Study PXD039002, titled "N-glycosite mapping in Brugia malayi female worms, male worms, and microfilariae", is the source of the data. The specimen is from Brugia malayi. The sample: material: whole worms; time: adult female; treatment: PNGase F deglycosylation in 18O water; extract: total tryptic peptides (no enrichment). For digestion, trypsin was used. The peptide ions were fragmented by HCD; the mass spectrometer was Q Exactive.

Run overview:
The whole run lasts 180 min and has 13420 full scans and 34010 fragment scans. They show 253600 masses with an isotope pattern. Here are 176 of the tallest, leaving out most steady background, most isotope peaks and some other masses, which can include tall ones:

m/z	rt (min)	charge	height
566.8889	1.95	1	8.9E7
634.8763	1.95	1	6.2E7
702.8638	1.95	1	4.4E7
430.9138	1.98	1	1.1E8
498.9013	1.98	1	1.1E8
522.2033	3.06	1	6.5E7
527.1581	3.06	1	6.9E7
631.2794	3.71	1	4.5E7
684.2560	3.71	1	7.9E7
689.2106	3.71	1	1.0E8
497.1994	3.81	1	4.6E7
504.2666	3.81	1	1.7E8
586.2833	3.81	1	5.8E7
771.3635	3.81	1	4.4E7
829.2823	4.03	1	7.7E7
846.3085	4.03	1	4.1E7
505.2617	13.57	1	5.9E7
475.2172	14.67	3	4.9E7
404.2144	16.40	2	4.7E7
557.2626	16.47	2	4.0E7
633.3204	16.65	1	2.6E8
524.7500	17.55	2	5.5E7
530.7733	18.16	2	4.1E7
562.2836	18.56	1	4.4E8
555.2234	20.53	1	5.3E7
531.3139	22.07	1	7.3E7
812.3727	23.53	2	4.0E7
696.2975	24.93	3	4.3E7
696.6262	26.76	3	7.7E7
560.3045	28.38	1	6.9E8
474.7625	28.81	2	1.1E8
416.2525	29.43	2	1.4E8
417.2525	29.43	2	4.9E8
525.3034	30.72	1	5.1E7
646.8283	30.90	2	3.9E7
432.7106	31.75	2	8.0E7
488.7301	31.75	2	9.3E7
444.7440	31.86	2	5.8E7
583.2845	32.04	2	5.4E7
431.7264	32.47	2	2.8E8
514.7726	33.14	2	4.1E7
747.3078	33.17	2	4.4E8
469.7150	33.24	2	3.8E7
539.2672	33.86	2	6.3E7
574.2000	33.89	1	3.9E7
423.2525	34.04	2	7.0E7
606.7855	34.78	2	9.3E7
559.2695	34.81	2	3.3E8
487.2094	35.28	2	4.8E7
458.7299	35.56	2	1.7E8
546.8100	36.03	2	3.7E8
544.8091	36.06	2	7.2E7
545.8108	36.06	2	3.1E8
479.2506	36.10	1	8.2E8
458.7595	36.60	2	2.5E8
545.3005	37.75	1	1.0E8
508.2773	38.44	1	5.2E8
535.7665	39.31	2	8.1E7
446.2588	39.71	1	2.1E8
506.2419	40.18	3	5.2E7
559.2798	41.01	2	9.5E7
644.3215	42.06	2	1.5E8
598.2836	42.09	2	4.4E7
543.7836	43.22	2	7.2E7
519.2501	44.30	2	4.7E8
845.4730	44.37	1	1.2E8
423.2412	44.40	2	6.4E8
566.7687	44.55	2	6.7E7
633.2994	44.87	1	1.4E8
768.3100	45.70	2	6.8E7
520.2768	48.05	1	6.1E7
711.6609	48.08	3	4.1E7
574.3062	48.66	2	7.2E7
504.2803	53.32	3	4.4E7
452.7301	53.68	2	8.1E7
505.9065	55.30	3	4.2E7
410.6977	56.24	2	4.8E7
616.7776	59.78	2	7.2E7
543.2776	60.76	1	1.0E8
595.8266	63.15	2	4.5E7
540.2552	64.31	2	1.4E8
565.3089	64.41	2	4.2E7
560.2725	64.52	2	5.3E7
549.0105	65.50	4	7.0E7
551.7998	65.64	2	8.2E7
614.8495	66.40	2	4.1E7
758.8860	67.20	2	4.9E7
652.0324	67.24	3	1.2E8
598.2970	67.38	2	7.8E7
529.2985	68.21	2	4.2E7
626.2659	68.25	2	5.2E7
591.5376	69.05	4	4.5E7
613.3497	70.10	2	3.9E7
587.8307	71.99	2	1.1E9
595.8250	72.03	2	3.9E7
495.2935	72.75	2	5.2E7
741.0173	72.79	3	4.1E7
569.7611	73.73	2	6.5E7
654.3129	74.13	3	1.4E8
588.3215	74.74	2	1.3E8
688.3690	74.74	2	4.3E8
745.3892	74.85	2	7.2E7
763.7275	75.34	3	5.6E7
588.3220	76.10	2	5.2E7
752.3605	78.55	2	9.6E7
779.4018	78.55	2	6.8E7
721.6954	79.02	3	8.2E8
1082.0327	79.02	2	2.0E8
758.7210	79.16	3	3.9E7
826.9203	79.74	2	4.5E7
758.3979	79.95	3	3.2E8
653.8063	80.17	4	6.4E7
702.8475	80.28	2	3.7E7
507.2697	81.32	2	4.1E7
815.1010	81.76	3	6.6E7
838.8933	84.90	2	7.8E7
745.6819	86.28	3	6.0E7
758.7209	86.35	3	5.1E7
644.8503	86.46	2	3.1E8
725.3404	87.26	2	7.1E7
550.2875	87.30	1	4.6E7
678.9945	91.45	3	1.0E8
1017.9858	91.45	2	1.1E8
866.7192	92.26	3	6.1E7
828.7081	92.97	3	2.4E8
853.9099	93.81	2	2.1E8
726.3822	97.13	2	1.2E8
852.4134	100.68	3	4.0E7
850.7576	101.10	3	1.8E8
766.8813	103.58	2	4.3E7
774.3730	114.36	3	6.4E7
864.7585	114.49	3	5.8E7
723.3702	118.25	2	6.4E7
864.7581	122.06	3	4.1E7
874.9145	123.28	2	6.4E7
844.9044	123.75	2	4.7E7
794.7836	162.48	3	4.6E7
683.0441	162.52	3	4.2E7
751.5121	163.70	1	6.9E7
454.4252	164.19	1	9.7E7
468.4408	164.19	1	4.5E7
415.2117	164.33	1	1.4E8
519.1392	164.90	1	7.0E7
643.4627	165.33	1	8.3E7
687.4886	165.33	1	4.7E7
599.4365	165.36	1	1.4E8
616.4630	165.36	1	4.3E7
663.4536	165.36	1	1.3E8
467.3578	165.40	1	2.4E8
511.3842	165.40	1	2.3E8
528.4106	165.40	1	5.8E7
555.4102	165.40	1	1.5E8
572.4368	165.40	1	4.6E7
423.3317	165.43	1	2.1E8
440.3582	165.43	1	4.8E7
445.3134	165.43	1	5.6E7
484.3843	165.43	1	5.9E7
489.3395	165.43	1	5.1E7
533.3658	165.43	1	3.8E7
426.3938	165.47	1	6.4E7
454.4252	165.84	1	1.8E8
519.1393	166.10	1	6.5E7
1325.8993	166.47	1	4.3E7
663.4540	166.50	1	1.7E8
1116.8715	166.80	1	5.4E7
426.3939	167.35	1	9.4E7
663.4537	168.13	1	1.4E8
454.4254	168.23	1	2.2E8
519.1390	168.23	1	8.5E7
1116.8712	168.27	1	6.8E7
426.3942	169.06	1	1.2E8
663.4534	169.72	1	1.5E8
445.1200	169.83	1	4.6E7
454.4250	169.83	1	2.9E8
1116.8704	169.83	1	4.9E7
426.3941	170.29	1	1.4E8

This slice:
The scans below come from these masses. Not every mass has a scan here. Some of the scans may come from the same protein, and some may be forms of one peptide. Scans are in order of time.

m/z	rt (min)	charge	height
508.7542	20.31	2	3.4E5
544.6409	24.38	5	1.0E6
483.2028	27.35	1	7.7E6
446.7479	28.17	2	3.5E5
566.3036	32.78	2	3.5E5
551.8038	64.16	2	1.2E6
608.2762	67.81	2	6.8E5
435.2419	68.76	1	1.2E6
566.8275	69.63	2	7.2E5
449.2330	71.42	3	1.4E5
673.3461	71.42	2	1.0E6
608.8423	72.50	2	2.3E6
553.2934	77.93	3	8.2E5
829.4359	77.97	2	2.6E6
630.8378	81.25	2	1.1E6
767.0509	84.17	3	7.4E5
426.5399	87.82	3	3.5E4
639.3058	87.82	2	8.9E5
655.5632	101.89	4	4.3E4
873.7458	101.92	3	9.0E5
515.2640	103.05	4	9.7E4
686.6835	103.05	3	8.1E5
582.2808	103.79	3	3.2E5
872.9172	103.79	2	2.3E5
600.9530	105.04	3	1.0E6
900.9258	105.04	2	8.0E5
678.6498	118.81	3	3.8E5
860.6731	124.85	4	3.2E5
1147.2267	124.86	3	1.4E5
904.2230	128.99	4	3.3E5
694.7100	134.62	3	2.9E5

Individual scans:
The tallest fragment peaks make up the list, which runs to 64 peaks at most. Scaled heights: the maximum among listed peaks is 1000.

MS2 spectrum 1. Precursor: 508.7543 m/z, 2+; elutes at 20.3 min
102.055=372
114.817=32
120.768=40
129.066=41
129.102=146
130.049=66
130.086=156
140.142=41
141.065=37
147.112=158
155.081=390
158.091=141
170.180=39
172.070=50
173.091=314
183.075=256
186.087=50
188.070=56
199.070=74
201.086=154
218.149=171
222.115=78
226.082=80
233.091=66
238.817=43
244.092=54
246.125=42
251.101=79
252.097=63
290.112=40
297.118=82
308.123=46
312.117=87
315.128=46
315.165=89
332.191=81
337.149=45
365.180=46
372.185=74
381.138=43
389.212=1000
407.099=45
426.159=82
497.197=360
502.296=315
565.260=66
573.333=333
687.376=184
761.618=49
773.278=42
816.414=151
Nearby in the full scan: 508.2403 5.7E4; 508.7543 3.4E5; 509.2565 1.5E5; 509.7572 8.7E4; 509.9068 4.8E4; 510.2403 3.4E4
Identified fragments:
- 102.055: a(1)
- 129.102: y(1)-H2O
- 130.086: y(1)-NH3
- 147.112: y(1)
- 158.091: int. NA-CO
- 172.070: int. GN
- 173.091: a(2)
- 183.075: b(2)-H2O
- 186.087: int. NA
- 201.086: b(2)
- 218.149: y(2)
- 226.082: int. EN-H2O
- 244.092: int. EN
- 297.118: int. AEN-H2O
- 312.117: b(3)-H2O
- 315.128: int. AEN
- 315.165: y(3)-NH3
- 332.191: y(3)
- 372.185: y(4)-NH3
- 389.212: y(4)
- 426.159: b(4)-H2O
- 497.197: b(5)-H2O
- 502.296: y(5)
- 573.333: y(6)
- 687.376: y(7)
- 816.414: y(8)
Interpretation: EAENAIGNAK - very high, 99%

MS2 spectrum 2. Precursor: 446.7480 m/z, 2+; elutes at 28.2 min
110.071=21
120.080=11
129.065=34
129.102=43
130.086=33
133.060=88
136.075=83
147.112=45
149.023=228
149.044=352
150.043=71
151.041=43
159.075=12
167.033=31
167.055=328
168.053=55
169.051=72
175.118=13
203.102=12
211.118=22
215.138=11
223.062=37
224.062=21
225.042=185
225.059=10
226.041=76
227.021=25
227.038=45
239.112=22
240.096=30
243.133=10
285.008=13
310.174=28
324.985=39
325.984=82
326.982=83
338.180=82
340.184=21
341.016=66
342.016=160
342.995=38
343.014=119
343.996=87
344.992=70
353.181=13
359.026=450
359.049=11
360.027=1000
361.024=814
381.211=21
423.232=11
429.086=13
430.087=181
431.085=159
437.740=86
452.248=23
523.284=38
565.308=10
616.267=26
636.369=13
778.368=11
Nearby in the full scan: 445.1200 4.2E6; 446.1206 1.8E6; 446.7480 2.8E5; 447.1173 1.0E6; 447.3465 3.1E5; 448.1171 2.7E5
Identified fragments:
- 129.102: y(1)-H2O
- 130.086: y(1)-NH3
- 136.075: imm. Y
- 147.112: y(1)
- 239.112: b(2)-H2O
- 240.096: b(2)-NH3
- 310.174: y(2)
- 353.181: b(3)-NH3
- 381.211: y(3)
- 423.232: b(4)-H2O
- 437.740: prec-H2O++
- 452.248: y(4)
- 523.284: y(5)
- 565.308: b(6)-H2O
- 636.369: y(6)
Interpretation: QQIAAAYK - high, 90%

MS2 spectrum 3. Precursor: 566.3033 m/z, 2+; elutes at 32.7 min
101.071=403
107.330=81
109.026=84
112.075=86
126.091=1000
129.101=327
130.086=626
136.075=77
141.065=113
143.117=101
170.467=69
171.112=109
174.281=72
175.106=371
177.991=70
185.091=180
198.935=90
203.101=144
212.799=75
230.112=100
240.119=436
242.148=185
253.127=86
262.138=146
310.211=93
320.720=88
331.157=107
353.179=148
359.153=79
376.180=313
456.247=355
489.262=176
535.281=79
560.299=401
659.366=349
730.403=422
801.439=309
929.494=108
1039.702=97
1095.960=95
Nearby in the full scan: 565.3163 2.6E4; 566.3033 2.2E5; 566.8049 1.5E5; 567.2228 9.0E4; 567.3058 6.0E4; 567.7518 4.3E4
Identified fragments:
- 101.071: imm. Q
- 129.101: y(1)-H2O
- 130.086: y(1)-NH3
- 143.117: int. AV-CO
- 171.112: int. AV
- 175.106: a(2)
- 185.091: b(2)-H2O
- 203.101: b(2)
- 230.112: int. TQ
- 242.148: int. AAV
- 262.138: y(2)
- 331.157: b(3)
- 359.153: y(3)-NH3
- 376.180: y(3)
- 456.247: y(9)-H2O++
- 489.262: y(4)
- 560.299: y(5)
- 659.366: y(6)
- 730.403: y(7)
- 801.439: y(8)
- 929.494: y(9)
Interpretation: TTQAAVALNDK - very high, 99%

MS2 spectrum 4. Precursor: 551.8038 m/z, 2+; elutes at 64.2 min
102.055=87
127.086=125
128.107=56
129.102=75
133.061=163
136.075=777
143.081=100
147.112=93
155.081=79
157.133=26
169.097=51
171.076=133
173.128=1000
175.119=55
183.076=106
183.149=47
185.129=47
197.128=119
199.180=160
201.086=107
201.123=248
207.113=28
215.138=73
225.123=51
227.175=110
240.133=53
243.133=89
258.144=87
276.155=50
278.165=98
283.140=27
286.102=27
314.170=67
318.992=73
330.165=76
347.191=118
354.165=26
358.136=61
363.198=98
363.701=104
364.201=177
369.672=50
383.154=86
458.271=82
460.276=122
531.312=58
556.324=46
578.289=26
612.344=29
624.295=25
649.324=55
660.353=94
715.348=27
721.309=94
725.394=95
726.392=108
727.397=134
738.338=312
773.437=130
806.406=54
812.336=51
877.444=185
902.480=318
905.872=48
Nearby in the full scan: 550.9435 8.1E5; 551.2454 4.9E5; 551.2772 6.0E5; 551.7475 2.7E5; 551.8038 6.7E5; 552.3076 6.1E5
Identified fragments:
- 102.055: imm. E
- 129.102: y(1)-H2O
- 147.112: y(1)
- 173.128: a(2)
- 201.123: b(2)
- 258.144: y(2)-H2O
- 276.155: y(2)
- 314.170: int. IEA
- 330.165: b(3)
- 347.191: y(3)
- 460.276: y(4)
- 531.312: y(5)
- 660.353: y(6)
- 773.437: y(7)
- 902.480: y(8)
Interpretation: SIEIEALAEK - very high, 99%

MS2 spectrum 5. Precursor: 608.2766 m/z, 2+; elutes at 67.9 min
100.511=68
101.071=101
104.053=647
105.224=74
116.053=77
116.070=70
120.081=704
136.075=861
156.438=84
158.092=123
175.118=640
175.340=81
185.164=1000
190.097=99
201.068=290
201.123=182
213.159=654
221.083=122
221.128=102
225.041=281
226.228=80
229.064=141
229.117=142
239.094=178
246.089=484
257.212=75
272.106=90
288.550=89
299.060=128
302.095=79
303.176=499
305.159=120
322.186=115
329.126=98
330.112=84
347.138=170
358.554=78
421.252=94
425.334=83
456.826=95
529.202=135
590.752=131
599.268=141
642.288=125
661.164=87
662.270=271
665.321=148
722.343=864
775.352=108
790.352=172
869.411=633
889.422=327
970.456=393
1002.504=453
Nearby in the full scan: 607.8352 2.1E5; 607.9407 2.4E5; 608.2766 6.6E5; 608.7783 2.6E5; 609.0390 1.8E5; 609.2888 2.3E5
Identified fragments:
- 104.053: imm. M
- 120.081: imm. F
- 158.092: y(1)-NH3
- 175.118: y(1)
- 201.123: int. EV-CO
- 229.064: b(2)-NH3
- 229.117: int. EV
- 246.089: b(2)
- 302.095: int. GDE
- 305.159: y(2)-NH3
- 322.186: y(2)
- 329.126: b(3)-H2O
- 330.112: b(3)-NH3
- 347.138: b(3)
- 421.252: y(3)
- 599.268: prec-H2O++
- 665.321: y(5)
- 722.343: y(6)
- 869.411: y(7)
- 970.456: y(8)
Interpretation: MNTFGDEVFR - very high, 99%

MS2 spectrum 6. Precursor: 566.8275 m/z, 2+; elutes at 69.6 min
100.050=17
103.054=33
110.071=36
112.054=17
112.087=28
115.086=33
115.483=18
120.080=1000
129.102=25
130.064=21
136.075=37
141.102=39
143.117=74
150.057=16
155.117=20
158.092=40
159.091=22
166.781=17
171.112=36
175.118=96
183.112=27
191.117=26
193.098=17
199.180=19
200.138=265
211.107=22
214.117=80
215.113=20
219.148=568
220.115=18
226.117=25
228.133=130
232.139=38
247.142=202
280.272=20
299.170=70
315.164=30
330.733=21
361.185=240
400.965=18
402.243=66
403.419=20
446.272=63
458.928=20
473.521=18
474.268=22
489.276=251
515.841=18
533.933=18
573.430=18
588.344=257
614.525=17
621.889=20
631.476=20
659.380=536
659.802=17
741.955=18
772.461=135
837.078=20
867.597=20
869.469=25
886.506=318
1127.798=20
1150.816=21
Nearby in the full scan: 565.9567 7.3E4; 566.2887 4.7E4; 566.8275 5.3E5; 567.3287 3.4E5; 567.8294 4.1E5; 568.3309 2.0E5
Identified fragments:
- 112.087: imm. R-NH3
- 120.080: imm. F
- 143.117: int. AV-CO
- 158.092: y(1)-NH3
- 171.112: int. AV
- 175.118: y(1)
- 200.138: int. NI-CO
- 214.117: int. VN
- 215.113: y(2)-NH3
- 219.148: a(2)
- 228.133: int. NI
- 232.139: y(2)
- 247.142: b(2)
- 299.170: int. NIA
- 315.164: int. AVSG
- 361.185: b(3)
- 402.243: y(4)
- 446.272: a(4)
- 474.268: b(4)
- 489.276: y(5)
- 588.344: y(6)
- 659.380: y(7)
- 772.461: y(8)
- 886.506: y(9)
Interpretation: FVNIAVSGIGR - very high, 99%

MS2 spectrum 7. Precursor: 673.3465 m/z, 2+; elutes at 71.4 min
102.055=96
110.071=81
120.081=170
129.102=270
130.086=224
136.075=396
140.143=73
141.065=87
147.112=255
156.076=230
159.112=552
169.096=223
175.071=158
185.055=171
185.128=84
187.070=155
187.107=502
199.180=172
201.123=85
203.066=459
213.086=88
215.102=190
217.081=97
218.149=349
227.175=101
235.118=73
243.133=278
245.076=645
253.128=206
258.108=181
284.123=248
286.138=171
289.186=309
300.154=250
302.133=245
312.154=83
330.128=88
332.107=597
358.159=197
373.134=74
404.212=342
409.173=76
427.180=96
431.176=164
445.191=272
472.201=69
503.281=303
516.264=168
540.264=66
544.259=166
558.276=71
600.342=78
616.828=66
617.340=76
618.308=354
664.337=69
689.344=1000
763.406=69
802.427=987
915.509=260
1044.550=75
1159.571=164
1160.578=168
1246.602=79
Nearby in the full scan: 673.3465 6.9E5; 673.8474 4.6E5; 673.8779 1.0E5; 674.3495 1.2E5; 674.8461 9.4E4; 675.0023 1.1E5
Identified fragments:
- 102.055: imm. E
- 129.102: y(1)-H2O
- 130.086: y(1)-NH3
- 147.112: y(1)
- 159.112: a(2)
- 169.096: b(2)-H2O
- 175.071: int. SD-CO
- 185.055: int. SD-H2O
- 185.128: int. LA
- 187.070: int. AD
- 187.107: b(2)
- 199.180: int. LL-CO
- 201.123: y(2)-NH3
- 203.066: int. SD
- 215.102: int. DV
- 217.081: int. DE-CO
- 218.149: y(2)
- 227.175: int. LL
- 243.133: int. EL
- 245.076: int. DE
- 258.108: int. DAA
- 284.123: b(3)-H2O
- 286.138: int. ADV
- 289.186: y(3)
- 300.154: int. LAD
- 302.133: b(3)
- 330.128: int. DVD
- 332.107: int. SDE
- 358.159: int. DEL
- 404.212: y(4)
- 431.176: b(4)
- 445.191: int. SDEL
- 503.281: y(5)
- 516.264: a(5)
- 544.259: b(5)
- 618.308: y(6)
- 664.337: prec-H2O++
- 689.344: y(7)
- 802.427: y(8)
- 915.509: y(9)
- 1044.550: y(10)
- 1159.571: y(11)
- 1160.578: y(11) M+1
- 1246.602: y(12)
Interpretation: VSDELLADVDAAK - very high, 99%

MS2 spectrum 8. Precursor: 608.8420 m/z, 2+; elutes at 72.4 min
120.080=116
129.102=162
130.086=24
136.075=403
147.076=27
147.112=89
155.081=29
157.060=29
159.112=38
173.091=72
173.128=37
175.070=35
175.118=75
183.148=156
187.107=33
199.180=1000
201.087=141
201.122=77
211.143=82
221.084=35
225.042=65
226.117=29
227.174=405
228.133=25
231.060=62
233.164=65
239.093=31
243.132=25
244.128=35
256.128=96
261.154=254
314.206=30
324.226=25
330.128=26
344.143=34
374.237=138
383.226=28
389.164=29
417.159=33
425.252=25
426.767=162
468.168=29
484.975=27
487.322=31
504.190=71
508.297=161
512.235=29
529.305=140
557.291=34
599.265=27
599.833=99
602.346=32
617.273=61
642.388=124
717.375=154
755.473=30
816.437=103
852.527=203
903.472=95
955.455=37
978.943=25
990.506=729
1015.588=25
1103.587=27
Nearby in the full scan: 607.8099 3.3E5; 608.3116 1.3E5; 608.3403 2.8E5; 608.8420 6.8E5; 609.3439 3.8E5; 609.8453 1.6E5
Identified fragments:
- 129.102: y(1)-H2O
- 130.086: y(1)-NH3
- 147.076: int. SS-CO
- 147.112: y(1)
- 157.060: int. SS-H2O
- 159.112: int. SV-CO
- 173.128: int. LS-CO
- 175.070: int. SS
- 187.107: int. SV
- 199.180: a(2)
- 201.122: int. LS
- 227.174: b(2)
- 228.133: int. IN
- 231.060: int. DD
- 244.128: y(2)-NH3
- 261.154: y(2)
- 314.206: b(3)
- 330.128: int. VDD
- 344.143: int. DDI
- 374.237: y(3)
- 383.226: b(4)-H2O
- 389.164: int. SSVD
- 417.159: int. SVDD
- 487.322: y(4)
- 599.833: prec-H2O++
- 602.346: y(5)
- 717.375: y(6)
- 816.437: y(7)
- 903.472: y(8)
- 990.506: y(9)
- 1103.587: y(10)
Interpretation: LLSSVDDIINK - very high, 99%

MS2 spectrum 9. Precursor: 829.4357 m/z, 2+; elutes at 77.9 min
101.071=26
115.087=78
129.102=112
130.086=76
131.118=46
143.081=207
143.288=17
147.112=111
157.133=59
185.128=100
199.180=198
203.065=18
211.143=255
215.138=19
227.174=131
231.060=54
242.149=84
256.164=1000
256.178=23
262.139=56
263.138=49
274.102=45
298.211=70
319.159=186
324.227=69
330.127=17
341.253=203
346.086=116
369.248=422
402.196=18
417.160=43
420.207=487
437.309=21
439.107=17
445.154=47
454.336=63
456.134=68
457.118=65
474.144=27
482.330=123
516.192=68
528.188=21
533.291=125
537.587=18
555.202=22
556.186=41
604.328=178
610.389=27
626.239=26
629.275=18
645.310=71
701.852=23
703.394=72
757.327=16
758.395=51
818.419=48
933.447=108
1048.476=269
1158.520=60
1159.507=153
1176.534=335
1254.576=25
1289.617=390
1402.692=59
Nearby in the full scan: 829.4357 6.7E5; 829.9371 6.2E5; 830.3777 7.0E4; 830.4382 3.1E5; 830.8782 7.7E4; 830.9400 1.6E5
Identified fragments:
- 101.071: imm. Q
- 115.087: a(2)
- 129.102: y(1)-H2O
- 130.086: y(1)-NH3
- 143.081: b(2)
- 147.112: y(1)
- 157.133: int. AL-CO
- 185.128: int. AL
- 199.180: int. LI-CO
- 203.065: int. DD-CO
- 215.138: int. IT
- 227.174: int. LI
- 231.060: int. DD
- 242.149: int. LQ
- 256.164: b(3)
- 262.139: y(2)
- 274.102: int. TGD
- 298.211: int. ALI
- 319.159: y(3)
- 330.127: int. DDV
- 341.253: a(4)
- 346.086: int. DDD
- 369.248: b(4)
- 402.196: y(4)-H2O
- 420.207: y(4)
- 445.154: int. DDDV
- 454.336: a(5)
- 474.144: int. QDDD
- 482.330: b(5)
- 533.291: y(5)
- 604.328: y(6)
- 610.389: b(6)
- 645.310: y(12)++
- 701.852: y(13)++
- 703.394: y(7)
- 758.395: y(14)++
- 818.419: y(8)
- 933.447: y(9)
- 1048.476: y(10)
- 1158.520: y(11)-H2O
- 1159.507: y(11)-NH3
- 1176.534: y(11)
- 1289.617: y(12)
- 1402.692: y(13)
Interpretation: AALILQDDDVAITGDK - very high, 99%

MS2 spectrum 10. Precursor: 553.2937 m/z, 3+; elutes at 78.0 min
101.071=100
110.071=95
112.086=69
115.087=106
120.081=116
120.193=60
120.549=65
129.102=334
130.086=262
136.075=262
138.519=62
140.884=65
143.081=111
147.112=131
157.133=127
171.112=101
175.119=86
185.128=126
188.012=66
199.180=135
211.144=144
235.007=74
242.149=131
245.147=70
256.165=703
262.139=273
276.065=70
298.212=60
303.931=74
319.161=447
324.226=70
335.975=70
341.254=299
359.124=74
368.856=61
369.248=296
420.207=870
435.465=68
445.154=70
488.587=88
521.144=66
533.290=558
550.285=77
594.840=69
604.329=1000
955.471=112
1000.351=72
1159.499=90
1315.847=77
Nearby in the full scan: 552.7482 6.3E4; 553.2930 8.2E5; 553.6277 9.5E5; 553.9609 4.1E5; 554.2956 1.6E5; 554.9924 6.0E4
Same neutral mass as scan 9, at another charge and at about the same time. The peaks in common include scan 9's b(3), b(4), y(1), y(2), y(3), y(4), y(5) and y(6).
Identified fragments:
- 101.071: imm. Q
- 115.087: a(2)
- 129.102: y(1)-H2O
- 130.086: y(1)-NH3
- 143.081: b(2)
- 147.112: y(1)
- 157.133: int. AL-CO
- 171.112: int. VA
- 185.128: int. AL
- 242.149: int. LQ
- 256.165: b(3)
- 262.139: y(2)
- 298.212: int. ALI
- 319.161: y(3)
- 341.254: a(4)
- 369.248: b(4)
- 420.207: y(4)
- 445.154: int. DDDV
- 533.290: y(5)
- 604.329: y(6)
- 955.471: b(9)
- 1159.499: y(11)-NH3
Interpretation: AALILQDDDVAITGDK - very high, 99%

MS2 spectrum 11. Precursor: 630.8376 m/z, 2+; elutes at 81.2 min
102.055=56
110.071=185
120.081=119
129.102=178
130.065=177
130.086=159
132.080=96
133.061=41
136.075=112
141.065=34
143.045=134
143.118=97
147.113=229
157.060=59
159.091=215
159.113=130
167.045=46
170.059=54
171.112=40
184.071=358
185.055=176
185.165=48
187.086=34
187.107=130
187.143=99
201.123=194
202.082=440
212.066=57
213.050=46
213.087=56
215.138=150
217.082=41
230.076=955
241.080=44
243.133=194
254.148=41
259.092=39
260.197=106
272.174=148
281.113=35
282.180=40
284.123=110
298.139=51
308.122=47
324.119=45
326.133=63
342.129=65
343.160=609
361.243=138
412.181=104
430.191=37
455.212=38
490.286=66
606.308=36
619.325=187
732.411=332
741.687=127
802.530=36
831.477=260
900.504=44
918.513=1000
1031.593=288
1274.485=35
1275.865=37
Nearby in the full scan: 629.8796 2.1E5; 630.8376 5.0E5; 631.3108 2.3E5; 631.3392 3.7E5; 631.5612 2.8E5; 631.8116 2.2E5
Identified fragments:
- 102.055: imm. E
- 129.102: y(1)-H2O
- 130.086: y(1)-NH3
- 147.113: y(1)
- 159.113: int. SV-CO
- 187.107: int. SV
- 187.143: int. TL-CO
- 201.123: int. IS
- 202.082: a(2)
- 212.066: b(2)-H2O
- 213.050: b(2)-NH3
- 215.138: int. TL
- 230.076: b(2)
- 241.080: int. EE-H2O
- 243.133: int. LE
- 259.092: int. EE
- 260.197: y(2)
- 326.133: b(3)-NH3
- 343.160: b(3)
- 361.243: y(3)
- 412.181: b(4)-H2O
- 430.191: b(4)
- 490.286: y(4)
- 619.325: y(5)
- 732.411: y(6)
- 831.477: y(7)
- 900.504: y(8)-H2O
- 918.513: y(8)
- 1031.593: y(9)
Interpretation: NDISVLEETLK - very high, 99%

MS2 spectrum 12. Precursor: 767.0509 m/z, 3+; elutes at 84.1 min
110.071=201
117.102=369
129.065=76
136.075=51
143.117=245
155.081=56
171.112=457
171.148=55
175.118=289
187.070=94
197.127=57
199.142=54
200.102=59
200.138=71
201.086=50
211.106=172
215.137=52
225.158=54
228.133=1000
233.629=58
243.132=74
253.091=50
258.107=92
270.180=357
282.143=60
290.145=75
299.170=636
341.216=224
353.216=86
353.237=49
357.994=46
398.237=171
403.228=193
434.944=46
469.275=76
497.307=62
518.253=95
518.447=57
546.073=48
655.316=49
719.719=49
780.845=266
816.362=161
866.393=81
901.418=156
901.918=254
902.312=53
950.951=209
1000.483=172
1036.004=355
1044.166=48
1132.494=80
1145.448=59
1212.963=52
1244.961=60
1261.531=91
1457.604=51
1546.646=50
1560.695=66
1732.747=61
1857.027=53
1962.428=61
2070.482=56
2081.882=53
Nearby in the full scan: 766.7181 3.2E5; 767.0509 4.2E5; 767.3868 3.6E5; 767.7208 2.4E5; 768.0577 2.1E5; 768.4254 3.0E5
Identified fragments: no assignments
Interpretation: no reliable match

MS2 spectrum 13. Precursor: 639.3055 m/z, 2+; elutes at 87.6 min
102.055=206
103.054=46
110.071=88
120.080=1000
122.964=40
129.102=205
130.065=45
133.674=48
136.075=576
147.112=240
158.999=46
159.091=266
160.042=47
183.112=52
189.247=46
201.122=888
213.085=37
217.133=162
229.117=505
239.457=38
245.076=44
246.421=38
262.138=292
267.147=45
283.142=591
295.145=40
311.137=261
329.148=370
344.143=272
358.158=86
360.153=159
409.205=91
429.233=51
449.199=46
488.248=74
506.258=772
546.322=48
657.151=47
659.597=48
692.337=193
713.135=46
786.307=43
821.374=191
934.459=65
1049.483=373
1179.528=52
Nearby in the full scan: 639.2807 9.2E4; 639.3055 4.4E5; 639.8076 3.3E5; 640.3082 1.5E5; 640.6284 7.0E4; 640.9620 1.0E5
Identified fragments:
- 102.055: imm. E
- 120.080: imm. F
- 129.102: y(1)-H2O
- 147.112: y(1)
- 159.091: imm. W
- 201.122: a(2)
- 229.117: b(2)
- 245.076: int. ED
- 262.138: y(2)
- 344.143: b(3)
- 358.158: int. EDI
- 360.153: int. PFD
- 409.205: y(3)
- 488.248: y(4)-H2O
- 506.258: y(4)
- 692.337: y(5)
- 821.374: y(6)
- 934.459: y(7)
- 1049.483: y(8)
Interpretation: VEDIEWPFDK - very high, 99%

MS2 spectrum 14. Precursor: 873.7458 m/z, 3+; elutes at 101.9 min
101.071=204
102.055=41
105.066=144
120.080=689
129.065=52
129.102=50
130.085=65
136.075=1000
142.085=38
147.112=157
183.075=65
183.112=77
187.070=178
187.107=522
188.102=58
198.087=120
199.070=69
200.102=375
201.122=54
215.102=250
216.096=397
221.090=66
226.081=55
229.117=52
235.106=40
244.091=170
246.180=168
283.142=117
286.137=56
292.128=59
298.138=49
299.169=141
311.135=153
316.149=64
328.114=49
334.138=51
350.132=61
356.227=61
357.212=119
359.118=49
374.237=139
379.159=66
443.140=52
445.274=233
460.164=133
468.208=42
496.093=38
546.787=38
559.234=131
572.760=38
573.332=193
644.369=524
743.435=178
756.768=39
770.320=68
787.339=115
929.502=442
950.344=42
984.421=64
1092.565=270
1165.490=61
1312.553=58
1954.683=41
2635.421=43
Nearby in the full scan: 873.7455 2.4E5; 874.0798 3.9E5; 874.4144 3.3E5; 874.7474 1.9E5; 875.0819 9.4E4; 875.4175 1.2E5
Identified fragments:
- 101.071: imm. Q
- 102.055: imm. E
- 120.080: imm. F
- 129.102: y(1)-H2O
- 130.085: y(1)-NH3
- 136.075: imm. Y
- 147.112: y(1)
- 183.112: int. VT-H2O
- 187.070: int. GE
- 187.107: a(2)
- 188.102: int. TN-CO
- 198.087: int. TN-H2O
- 200.102: int. AQ
- 201.122: int. VT
- 215.102: b(2)
- 216.096: int. TN
- 221.090: int. YG
- 226.081: int. NE-H2O
- 229.117: int. DL
- 235.106: int. FS
- 244.091: int. NE
- 246.180: y(2)
- 283.142: int. YF-CO
- 286.137: int. GEV
- 292.128: int. QY
- 298.138: b(3)-H2O
- 299.169: int. VAQ
- 311.135: int. YF
- 316.149: b(3)
- 350.132: int. YGE
- 356.227: y(3)-H2O
- 357.212: y(3)-NH3
- 359.118: int. NED
- 374.237: y(3)
- 379.159: int. SQY
- 445.274: y(4)
- 460.164: int. TNED
- 546.787: y(10)++
- 559.234: b(5)
- 573.332: y(5)
- 644.369: y(6)
- 743.435: y(7)
- 770.320: b(7)-NH3
- 787.339: b(7)
- 929.502: y(9)
- 984.421: b(9)-H2O
- 1092.565: y(10)
- 1165.490: b(10)
- 1312.553: b(11)
Interpretation: DVTNEDLSQYFSQYGEVAQAQVK - very high, 99%

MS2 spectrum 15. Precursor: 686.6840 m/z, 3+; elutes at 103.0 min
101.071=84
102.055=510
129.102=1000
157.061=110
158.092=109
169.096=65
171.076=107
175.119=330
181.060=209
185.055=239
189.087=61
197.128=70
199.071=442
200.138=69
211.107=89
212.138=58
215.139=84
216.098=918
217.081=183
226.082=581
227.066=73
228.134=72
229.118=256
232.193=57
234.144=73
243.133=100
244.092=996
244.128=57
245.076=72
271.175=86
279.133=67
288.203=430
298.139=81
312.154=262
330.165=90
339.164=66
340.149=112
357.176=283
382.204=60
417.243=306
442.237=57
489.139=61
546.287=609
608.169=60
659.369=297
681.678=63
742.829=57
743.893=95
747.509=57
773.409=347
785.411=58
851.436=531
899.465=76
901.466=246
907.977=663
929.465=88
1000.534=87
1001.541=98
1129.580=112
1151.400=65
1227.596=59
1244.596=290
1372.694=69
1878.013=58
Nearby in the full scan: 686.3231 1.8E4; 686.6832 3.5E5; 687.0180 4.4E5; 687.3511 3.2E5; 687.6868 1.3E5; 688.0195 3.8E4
Identified fragments:
- 101.071: imm. Q
- 102.055: imm. E
- 158.092: y(1)-NH3
- 175.119: y(1)
- 189.087: int. DT-CO
- 197.128: int. TL-H2O
- 199.071: int. DT-H2O
- 200.138: int. VQ-CO
- 215.139: int. TL
- 216.098: a(2)
- 217.081: int. DT
- 226.082: b(2)-H2O
- 227.066: b(2)-NH3
- 228.134: int. VQ
- 229.118: int. ID
- 243.133: int. EI
- 244.092: b(2)
- 244.128: int. KD
- 245.076: int. DE
- 271.175: y(2)-NH3
- 288.203: y(2)
- 312.154: int. IDT-H2O
- 330.165: int. IDT
- 339.164: b(3)-H2O
- 340.149: b(3)-NH3
- 357.176: b(3)
- 417.243: y(3)
- 442.237: y(7)-H2O++
- 546.287: y(4)
- 659.369: y(5)
- 773.409: y(6)
- 785.411: y(13)-NH3++
- 851.436: y(14)++
- 899.465: y(15)-NH3++
- 901.466: y(7)
- 907.977: y(15)++
- 929.465: b(8)
- 1000.534: y(8)
- 1001.541: y(8) M+1
- 1129.580: y(9)
- 1227.596: y(10)-NH3
- 1244.596: y(10)
- 1372.694: y(11)
Interpretation: NEIDTLKDEVQNLEEIR - very high, 99%

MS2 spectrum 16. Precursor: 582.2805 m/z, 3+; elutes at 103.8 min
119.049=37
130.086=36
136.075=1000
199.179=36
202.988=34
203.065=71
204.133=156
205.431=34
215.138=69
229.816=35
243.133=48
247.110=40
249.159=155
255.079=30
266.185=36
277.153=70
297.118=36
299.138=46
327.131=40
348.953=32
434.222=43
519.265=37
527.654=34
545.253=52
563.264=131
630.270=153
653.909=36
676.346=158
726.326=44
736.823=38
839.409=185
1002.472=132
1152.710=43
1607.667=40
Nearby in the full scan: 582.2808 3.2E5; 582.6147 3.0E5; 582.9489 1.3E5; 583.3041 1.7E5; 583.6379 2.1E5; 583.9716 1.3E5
Identified fragments:
- 130.086: y(1)-NH3
- 136.075: imm. Y
- 203.065: b(2)
- 204.133: y(2)
- 215.138: int. LE-CO
- 243.133: int. LE
- 249.159: int. LY-CO
- 277.153: int. LY
- 299.138: int. YY-CO
- 327.131: int. YY
- 434.222: y(4)
- 545.253: y(5)-H2O
- 563.264: y(5)
- 630.270: b(6)
- 676.346: y(6)
- 726.326: b(7)-NH3
- 839.409: y(7)
- 1002.472: y(8)
Interpretation: SDLENALYYLETEGK - very high, 99%

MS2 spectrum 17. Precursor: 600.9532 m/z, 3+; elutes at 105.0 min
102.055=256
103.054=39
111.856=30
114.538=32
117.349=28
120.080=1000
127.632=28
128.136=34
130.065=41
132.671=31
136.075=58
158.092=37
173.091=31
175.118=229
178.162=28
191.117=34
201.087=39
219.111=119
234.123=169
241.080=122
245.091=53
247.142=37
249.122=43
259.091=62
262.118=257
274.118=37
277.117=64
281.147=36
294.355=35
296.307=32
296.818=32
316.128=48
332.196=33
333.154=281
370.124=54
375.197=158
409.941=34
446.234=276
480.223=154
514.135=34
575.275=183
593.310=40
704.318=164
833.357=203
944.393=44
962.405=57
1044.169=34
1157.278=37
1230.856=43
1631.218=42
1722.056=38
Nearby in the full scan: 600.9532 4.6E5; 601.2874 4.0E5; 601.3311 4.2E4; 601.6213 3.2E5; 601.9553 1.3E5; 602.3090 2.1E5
Identified fragments:
- 102.055: imm. E
- 120.080: imm. F
- 158.092: y(1)-NH3
- 173.091: int. EA-CO
- 175.118: y(1)
- 191.117: int. FA-CO
- 201.087: int. EA
- 219.111: int. FA
- 234.123: a(2)
- 241.080: int. EE-H2O
- 245.091: b(2)-NH3
- 247.142: int. VF
- 249.122: int. FE-CO
- 259.091: int. EE
- 262.118: b(2)
- 277.117: int. FE
- 316.128: b(3)-NH3
- 332.196: int. AFI
- 333.154: b(3)
- 375.197: y(3)
- 446.234: y(4)
- 480.223: b(4)
- 575.275: y(5)
- 593.310: b(5)
- 704.318: y(6)
- 833.357: y(7)
- 944.393: y(8)-H2O
- 962.405: y(8)
Interpretation: NFAFIVFEEEEAAER - very high, 99%

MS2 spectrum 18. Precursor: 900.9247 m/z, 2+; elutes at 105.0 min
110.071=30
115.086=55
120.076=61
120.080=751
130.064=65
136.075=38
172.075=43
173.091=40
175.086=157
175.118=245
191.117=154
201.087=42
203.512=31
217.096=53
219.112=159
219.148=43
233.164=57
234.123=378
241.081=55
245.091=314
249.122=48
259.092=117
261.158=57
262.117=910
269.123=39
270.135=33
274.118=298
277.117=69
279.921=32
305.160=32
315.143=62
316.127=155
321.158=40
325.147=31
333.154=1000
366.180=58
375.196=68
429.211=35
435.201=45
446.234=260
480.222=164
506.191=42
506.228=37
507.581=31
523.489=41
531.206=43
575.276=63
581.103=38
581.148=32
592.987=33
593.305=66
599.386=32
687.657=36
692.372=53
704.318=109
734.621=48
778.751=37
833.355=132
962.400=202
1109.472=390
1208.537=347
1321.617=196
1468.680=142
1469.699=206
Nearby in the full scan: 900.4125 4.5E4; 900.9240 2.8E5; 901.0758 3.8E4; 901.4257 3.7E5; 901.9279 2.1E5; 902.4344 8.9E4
Same neutral mass as scan 17, in a different charge state and at about the same time. The peaks in common include scan 17's b(5), y(1), y(3), y(4), y(5), y(6), y(7) and y(8).
Identified fragments:
- 120.080: imm. F
- 173.091: int. EA-CO
- 175.118: y(1)
- 191.117: int. FA-CO
- 201.087: int. EA
- 219.112: int. FA
- 233.164: int. FI-CO
- 234.123: a(2)
- 241.081: int. EE-H2O
- 245.091: b(2)-NH3
- 249.122: int. FE-CO
- 259.092: int. EE
- 261.158: int. FI
- 262.117: b(2)
- 277.117: int. FE
- 305.160: a(3)
- 315.143: b(3)-H2O
- 316.127: b(3)-NH3
- 333.154: b(3)
- 366.180: int. FAF
- 375.196: y(3)
- 429.211: y(4)-NH3
- 446.234: y(4)
- 480.222: b(4)
- 575.276: y(5)
- 593.305: b(5)
- 692.372: b(6)
- 704.318: y(6)
- 833.355: y(7)
- 962.400: y(8)
- 1109.472: y(9)
- 1208.537: y(10)
- 1321.617: y(11)
- 1468.680: y(12)
Interpretation: NFAFIVFEEEEAAER - very high, 99%

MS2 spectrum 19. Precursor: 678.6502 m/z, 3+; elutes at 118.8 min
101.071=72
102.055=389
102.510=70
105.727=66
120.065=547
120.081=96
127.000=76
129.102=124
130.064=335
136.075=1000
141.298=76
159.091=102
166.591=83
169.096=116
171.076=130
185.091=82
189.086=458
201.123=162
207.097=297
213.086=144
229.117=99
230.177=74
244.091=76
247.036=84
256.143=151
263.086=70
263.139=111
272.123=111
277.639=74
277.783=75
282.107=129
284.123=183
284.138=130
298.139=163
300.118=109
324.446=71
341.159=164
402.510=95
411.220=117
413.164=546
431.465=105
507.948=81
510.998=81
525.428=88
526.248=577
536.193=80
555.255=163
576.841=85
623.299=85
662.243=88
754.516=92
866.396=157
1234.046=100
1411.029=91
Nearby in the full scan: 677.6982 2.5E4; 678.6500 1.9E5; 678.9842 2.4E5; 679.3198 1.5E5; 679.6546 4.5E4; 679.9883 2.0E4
Identified fragments: no assignments
Interpretation: no reliable match

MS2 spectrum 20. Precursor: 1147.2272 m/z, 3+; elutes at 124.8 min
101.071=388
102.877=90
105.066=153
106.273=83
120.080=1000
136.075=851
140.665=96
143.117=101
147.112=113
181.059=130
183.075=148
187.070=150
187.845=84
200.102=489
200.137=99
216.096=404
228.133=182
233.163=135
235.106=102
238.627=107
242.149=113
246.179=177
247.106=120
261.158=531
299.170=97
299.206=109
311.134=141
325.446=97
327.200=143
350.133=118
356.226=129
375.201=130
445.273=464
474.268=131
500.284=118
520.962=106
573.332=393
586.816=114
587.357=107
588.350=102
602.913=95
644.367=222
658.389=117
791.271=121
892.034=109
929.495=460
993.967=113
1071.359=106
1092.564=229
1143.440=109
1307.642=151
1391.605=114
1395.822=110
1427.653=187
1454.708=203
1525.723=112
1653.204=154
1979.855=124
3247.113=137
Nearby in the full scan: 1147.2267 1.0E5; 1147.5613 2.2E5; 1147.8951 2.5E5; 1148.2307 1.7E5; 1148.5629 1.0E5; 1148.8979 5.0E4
Relative to scan 14, the neutral mass is about 820.44 Da heavier. Recurring here: that scan's y(1), y(2), y(4), y(5), y(6), y(9) and y(10).
Identified fragments:
- 101.071: imm. Q
- 120.080: imm. F
- 136.075: imm. Y
- 147.112: y(1)
- 187.070: int. GE
- 200.102: int. AQ
- 200.137: int. QV-CO
- 216.096: int. TN
- 228.133: int. QV
- 233.163: a(2)
- 235.106: int. AY
- 242.149: int. GIA
- 246.179: y(2)
- 261.158: b(2)
- 299.170: int. VAQ
- 311.134: int. YF
- 327.200: int. VGGI
- 350.133: int. AYD
- 356.226: y(3)-H2O
- 445.273: y(4)
- 474.268: b(5)
- 573.332: y(5)
- 587.357: b(6)
- 644.367: y(6)
- 658.389: b(7)
- 929.495: y(9)
- 1092.564: y(10)
- 1307.642: y(12)
- 1454.708: y(13)
Interpretation: IFVGGIAYDVTNEDLSQYFSQYGEVAQAQVK - high, 90%

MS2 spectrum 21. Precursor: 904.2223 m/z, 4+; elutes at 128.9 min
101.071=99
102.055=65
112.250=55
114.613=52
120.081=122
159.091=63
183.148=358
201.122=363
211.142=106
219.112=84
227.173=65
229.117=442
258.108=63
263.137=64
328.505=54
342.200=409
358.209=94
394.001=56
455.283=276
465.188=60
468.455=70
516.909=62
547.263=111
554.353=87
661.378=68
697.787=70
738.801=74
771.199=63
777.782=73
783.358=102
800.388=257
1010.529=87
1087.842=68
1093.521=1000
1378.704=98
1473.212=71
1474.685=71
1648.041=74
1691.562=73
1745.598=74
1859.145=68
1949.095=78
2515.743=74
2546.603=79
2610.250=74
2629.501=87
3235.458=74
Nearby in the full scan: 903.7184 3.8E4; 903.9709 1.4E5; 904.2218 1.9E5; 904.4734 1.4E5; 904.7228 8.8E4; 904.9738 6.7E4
Identified fragments:
- 101.071: imm. Q
- 102.055: imm. E
- 120.081: imm. F
- 183.148: int. IP-CO
- 201.122: a(2)
- 211.142: int. IP
- 219.112: int. FA
- 227.173: int. IL
- 229.117: b(2)
- 258.108: int. QE
- 342.200: b(3)
- 358.209: int. PIF
- 455.283: b(4)
- 547.263: y(9)++
- 554.353: b(5)
- 1093.521: y(9)
- 1378.704: b(13)-H2O
Interpretation: DILIVGQEGQELTIPIFAQENPIPSVNEQTYR isolated at M+2 - low, 60%

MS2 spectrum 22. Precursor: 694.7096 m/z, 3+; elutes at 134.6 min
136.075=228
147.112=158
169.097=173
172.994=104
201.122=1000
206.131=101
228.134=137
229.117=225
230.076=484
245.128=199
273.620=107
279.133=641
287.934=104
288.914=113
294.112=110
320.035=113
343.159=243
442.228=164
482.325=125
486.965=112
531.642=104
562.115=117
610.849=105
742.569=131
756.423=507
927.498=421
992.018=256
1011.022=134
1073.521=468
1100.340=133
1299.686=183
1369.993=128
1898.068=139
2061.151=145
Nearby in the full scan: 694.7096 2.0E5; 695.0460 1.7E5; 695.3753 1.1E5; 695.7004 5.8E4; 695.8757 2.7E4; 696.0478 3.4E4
Identified fragments:
- 147.112: y(1)
- 201.122: a(2)
- 228.134: int. NL
- 229.117: b(2)
- 230.076: int. DN
- 343.159: int. DNL
- 442.228: int. DNLV
- 756.423: y(13)++
- 927.498: y(16)++
- 992.018: y(17)++
- 1073.521: y(9)
- 1299.686: y(11)
Interpretation: VEDNLVILLSDLTMHELK - high, 90%

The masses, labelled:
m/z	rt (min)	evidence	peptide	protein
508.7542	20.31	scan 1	EAENAIGNAK	bma-lam-2
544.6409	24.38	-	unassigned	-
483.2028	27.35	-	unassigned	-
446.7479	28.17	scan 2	QQIAAAYK	Bma-nex-2
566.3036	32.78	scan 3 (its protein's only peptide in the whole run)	TTQAAVALNDK	Bm8431, isoform a (A0A0J9YBW0) (rests on one peptide)
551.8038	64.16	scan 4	SIEIEALAEK	bma-lam-2
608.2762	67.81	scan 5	MNTFGDEVFR	bma-lam-2
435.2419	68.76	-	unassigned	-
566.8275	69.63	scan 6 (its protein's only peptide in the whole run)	FVNIAVSGIGR	bma-rps-30 (rests on one peptide)
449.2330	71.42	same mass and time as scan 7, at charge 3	VSDELLADVDAAK	bma-lam-2
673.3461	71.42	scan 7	VSDELLADVDAAK	bma-lam-2
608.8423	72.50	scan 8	LLSSVDDIINK	bma-lam-2
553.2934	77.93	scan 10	AALILQDDDVAITGDK	rpa1
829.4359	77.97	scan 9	AALILQDDDVAITGDK	rpa1
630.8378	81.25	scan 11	NDISVLEETLK	bma-lam-2
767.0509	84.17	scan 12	unassigned	-
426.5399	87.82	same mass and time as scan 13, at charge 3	VEDIEWPFDK	bma-sqd-1
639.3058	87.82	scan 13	VEDIEWPFDK	bma-sqd-1
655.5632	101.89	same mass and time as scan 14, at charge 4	DVTNEDLSQYFSQYGEVAQAQVK	bma-sqd-1
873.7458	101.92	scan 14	DVTNEDLSQYFSQYGEVAQAQVK	bma-sqd-1
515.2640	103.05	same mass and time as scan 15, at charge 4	NEIDTLKDEVQNLEEIR	bma-lam-2
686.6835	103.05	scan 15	NEIDTLKDEVQNLEEIR	bma-lam-2
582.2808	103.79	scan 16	SDLENALYYLETEGK	bma-lam-2
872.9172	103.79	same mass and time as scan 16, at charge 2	SDLENALYYLETEGK	bma-lam-2
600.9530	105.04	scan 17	NFAFIVFEEEEAAER	bma-sqd-1
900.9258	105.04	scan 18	NFAFIVFEEEEAAER	bma-sqd-1
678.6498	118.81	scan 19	unassigned	-
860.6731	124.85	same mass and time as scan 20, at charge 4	IFVGGIAYDVTNEDLSQYFSQYGEVAQAQVK	bma-sqd-1
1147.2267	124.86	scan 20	IFVGGIAYDVTNEDLSQYFSQYGEVAQAQVK	bma-sqd-1
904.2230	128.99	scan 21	DILIVGQEGQELTIPIFAQENPIPSVNEQTYR isolated at M+2 (uncertain)	bma-lam-2, if the peptide is right
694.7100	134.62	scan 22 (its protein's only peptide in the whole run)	VEDNLVILLSDLTMHELK	bma-spt-5 (rests on one peptide)

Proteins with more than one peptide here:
- Scans 1, 4, 5, 7, 8, 11, 15 and 16: 8 peptides of BMA-LAM-2, isoform d (bma-lam-2, A0A0J9XNX7). These scans cover residues 269-278, 1068-1078, 1138-1148, 1172-1186, 1224-1233, 1366-1378, 1439-1448 and 1609-1625 of its 1644 residues. Scan 21 may belong here too.
- Scans 13, 14, 17, 18 and 20: 4 peptides of BMA-SQD-1 (bma-sqd-1, A0A0K0JQX1). These scans cover residues 40-70, 145-154 and 161-175 of its 300 residues.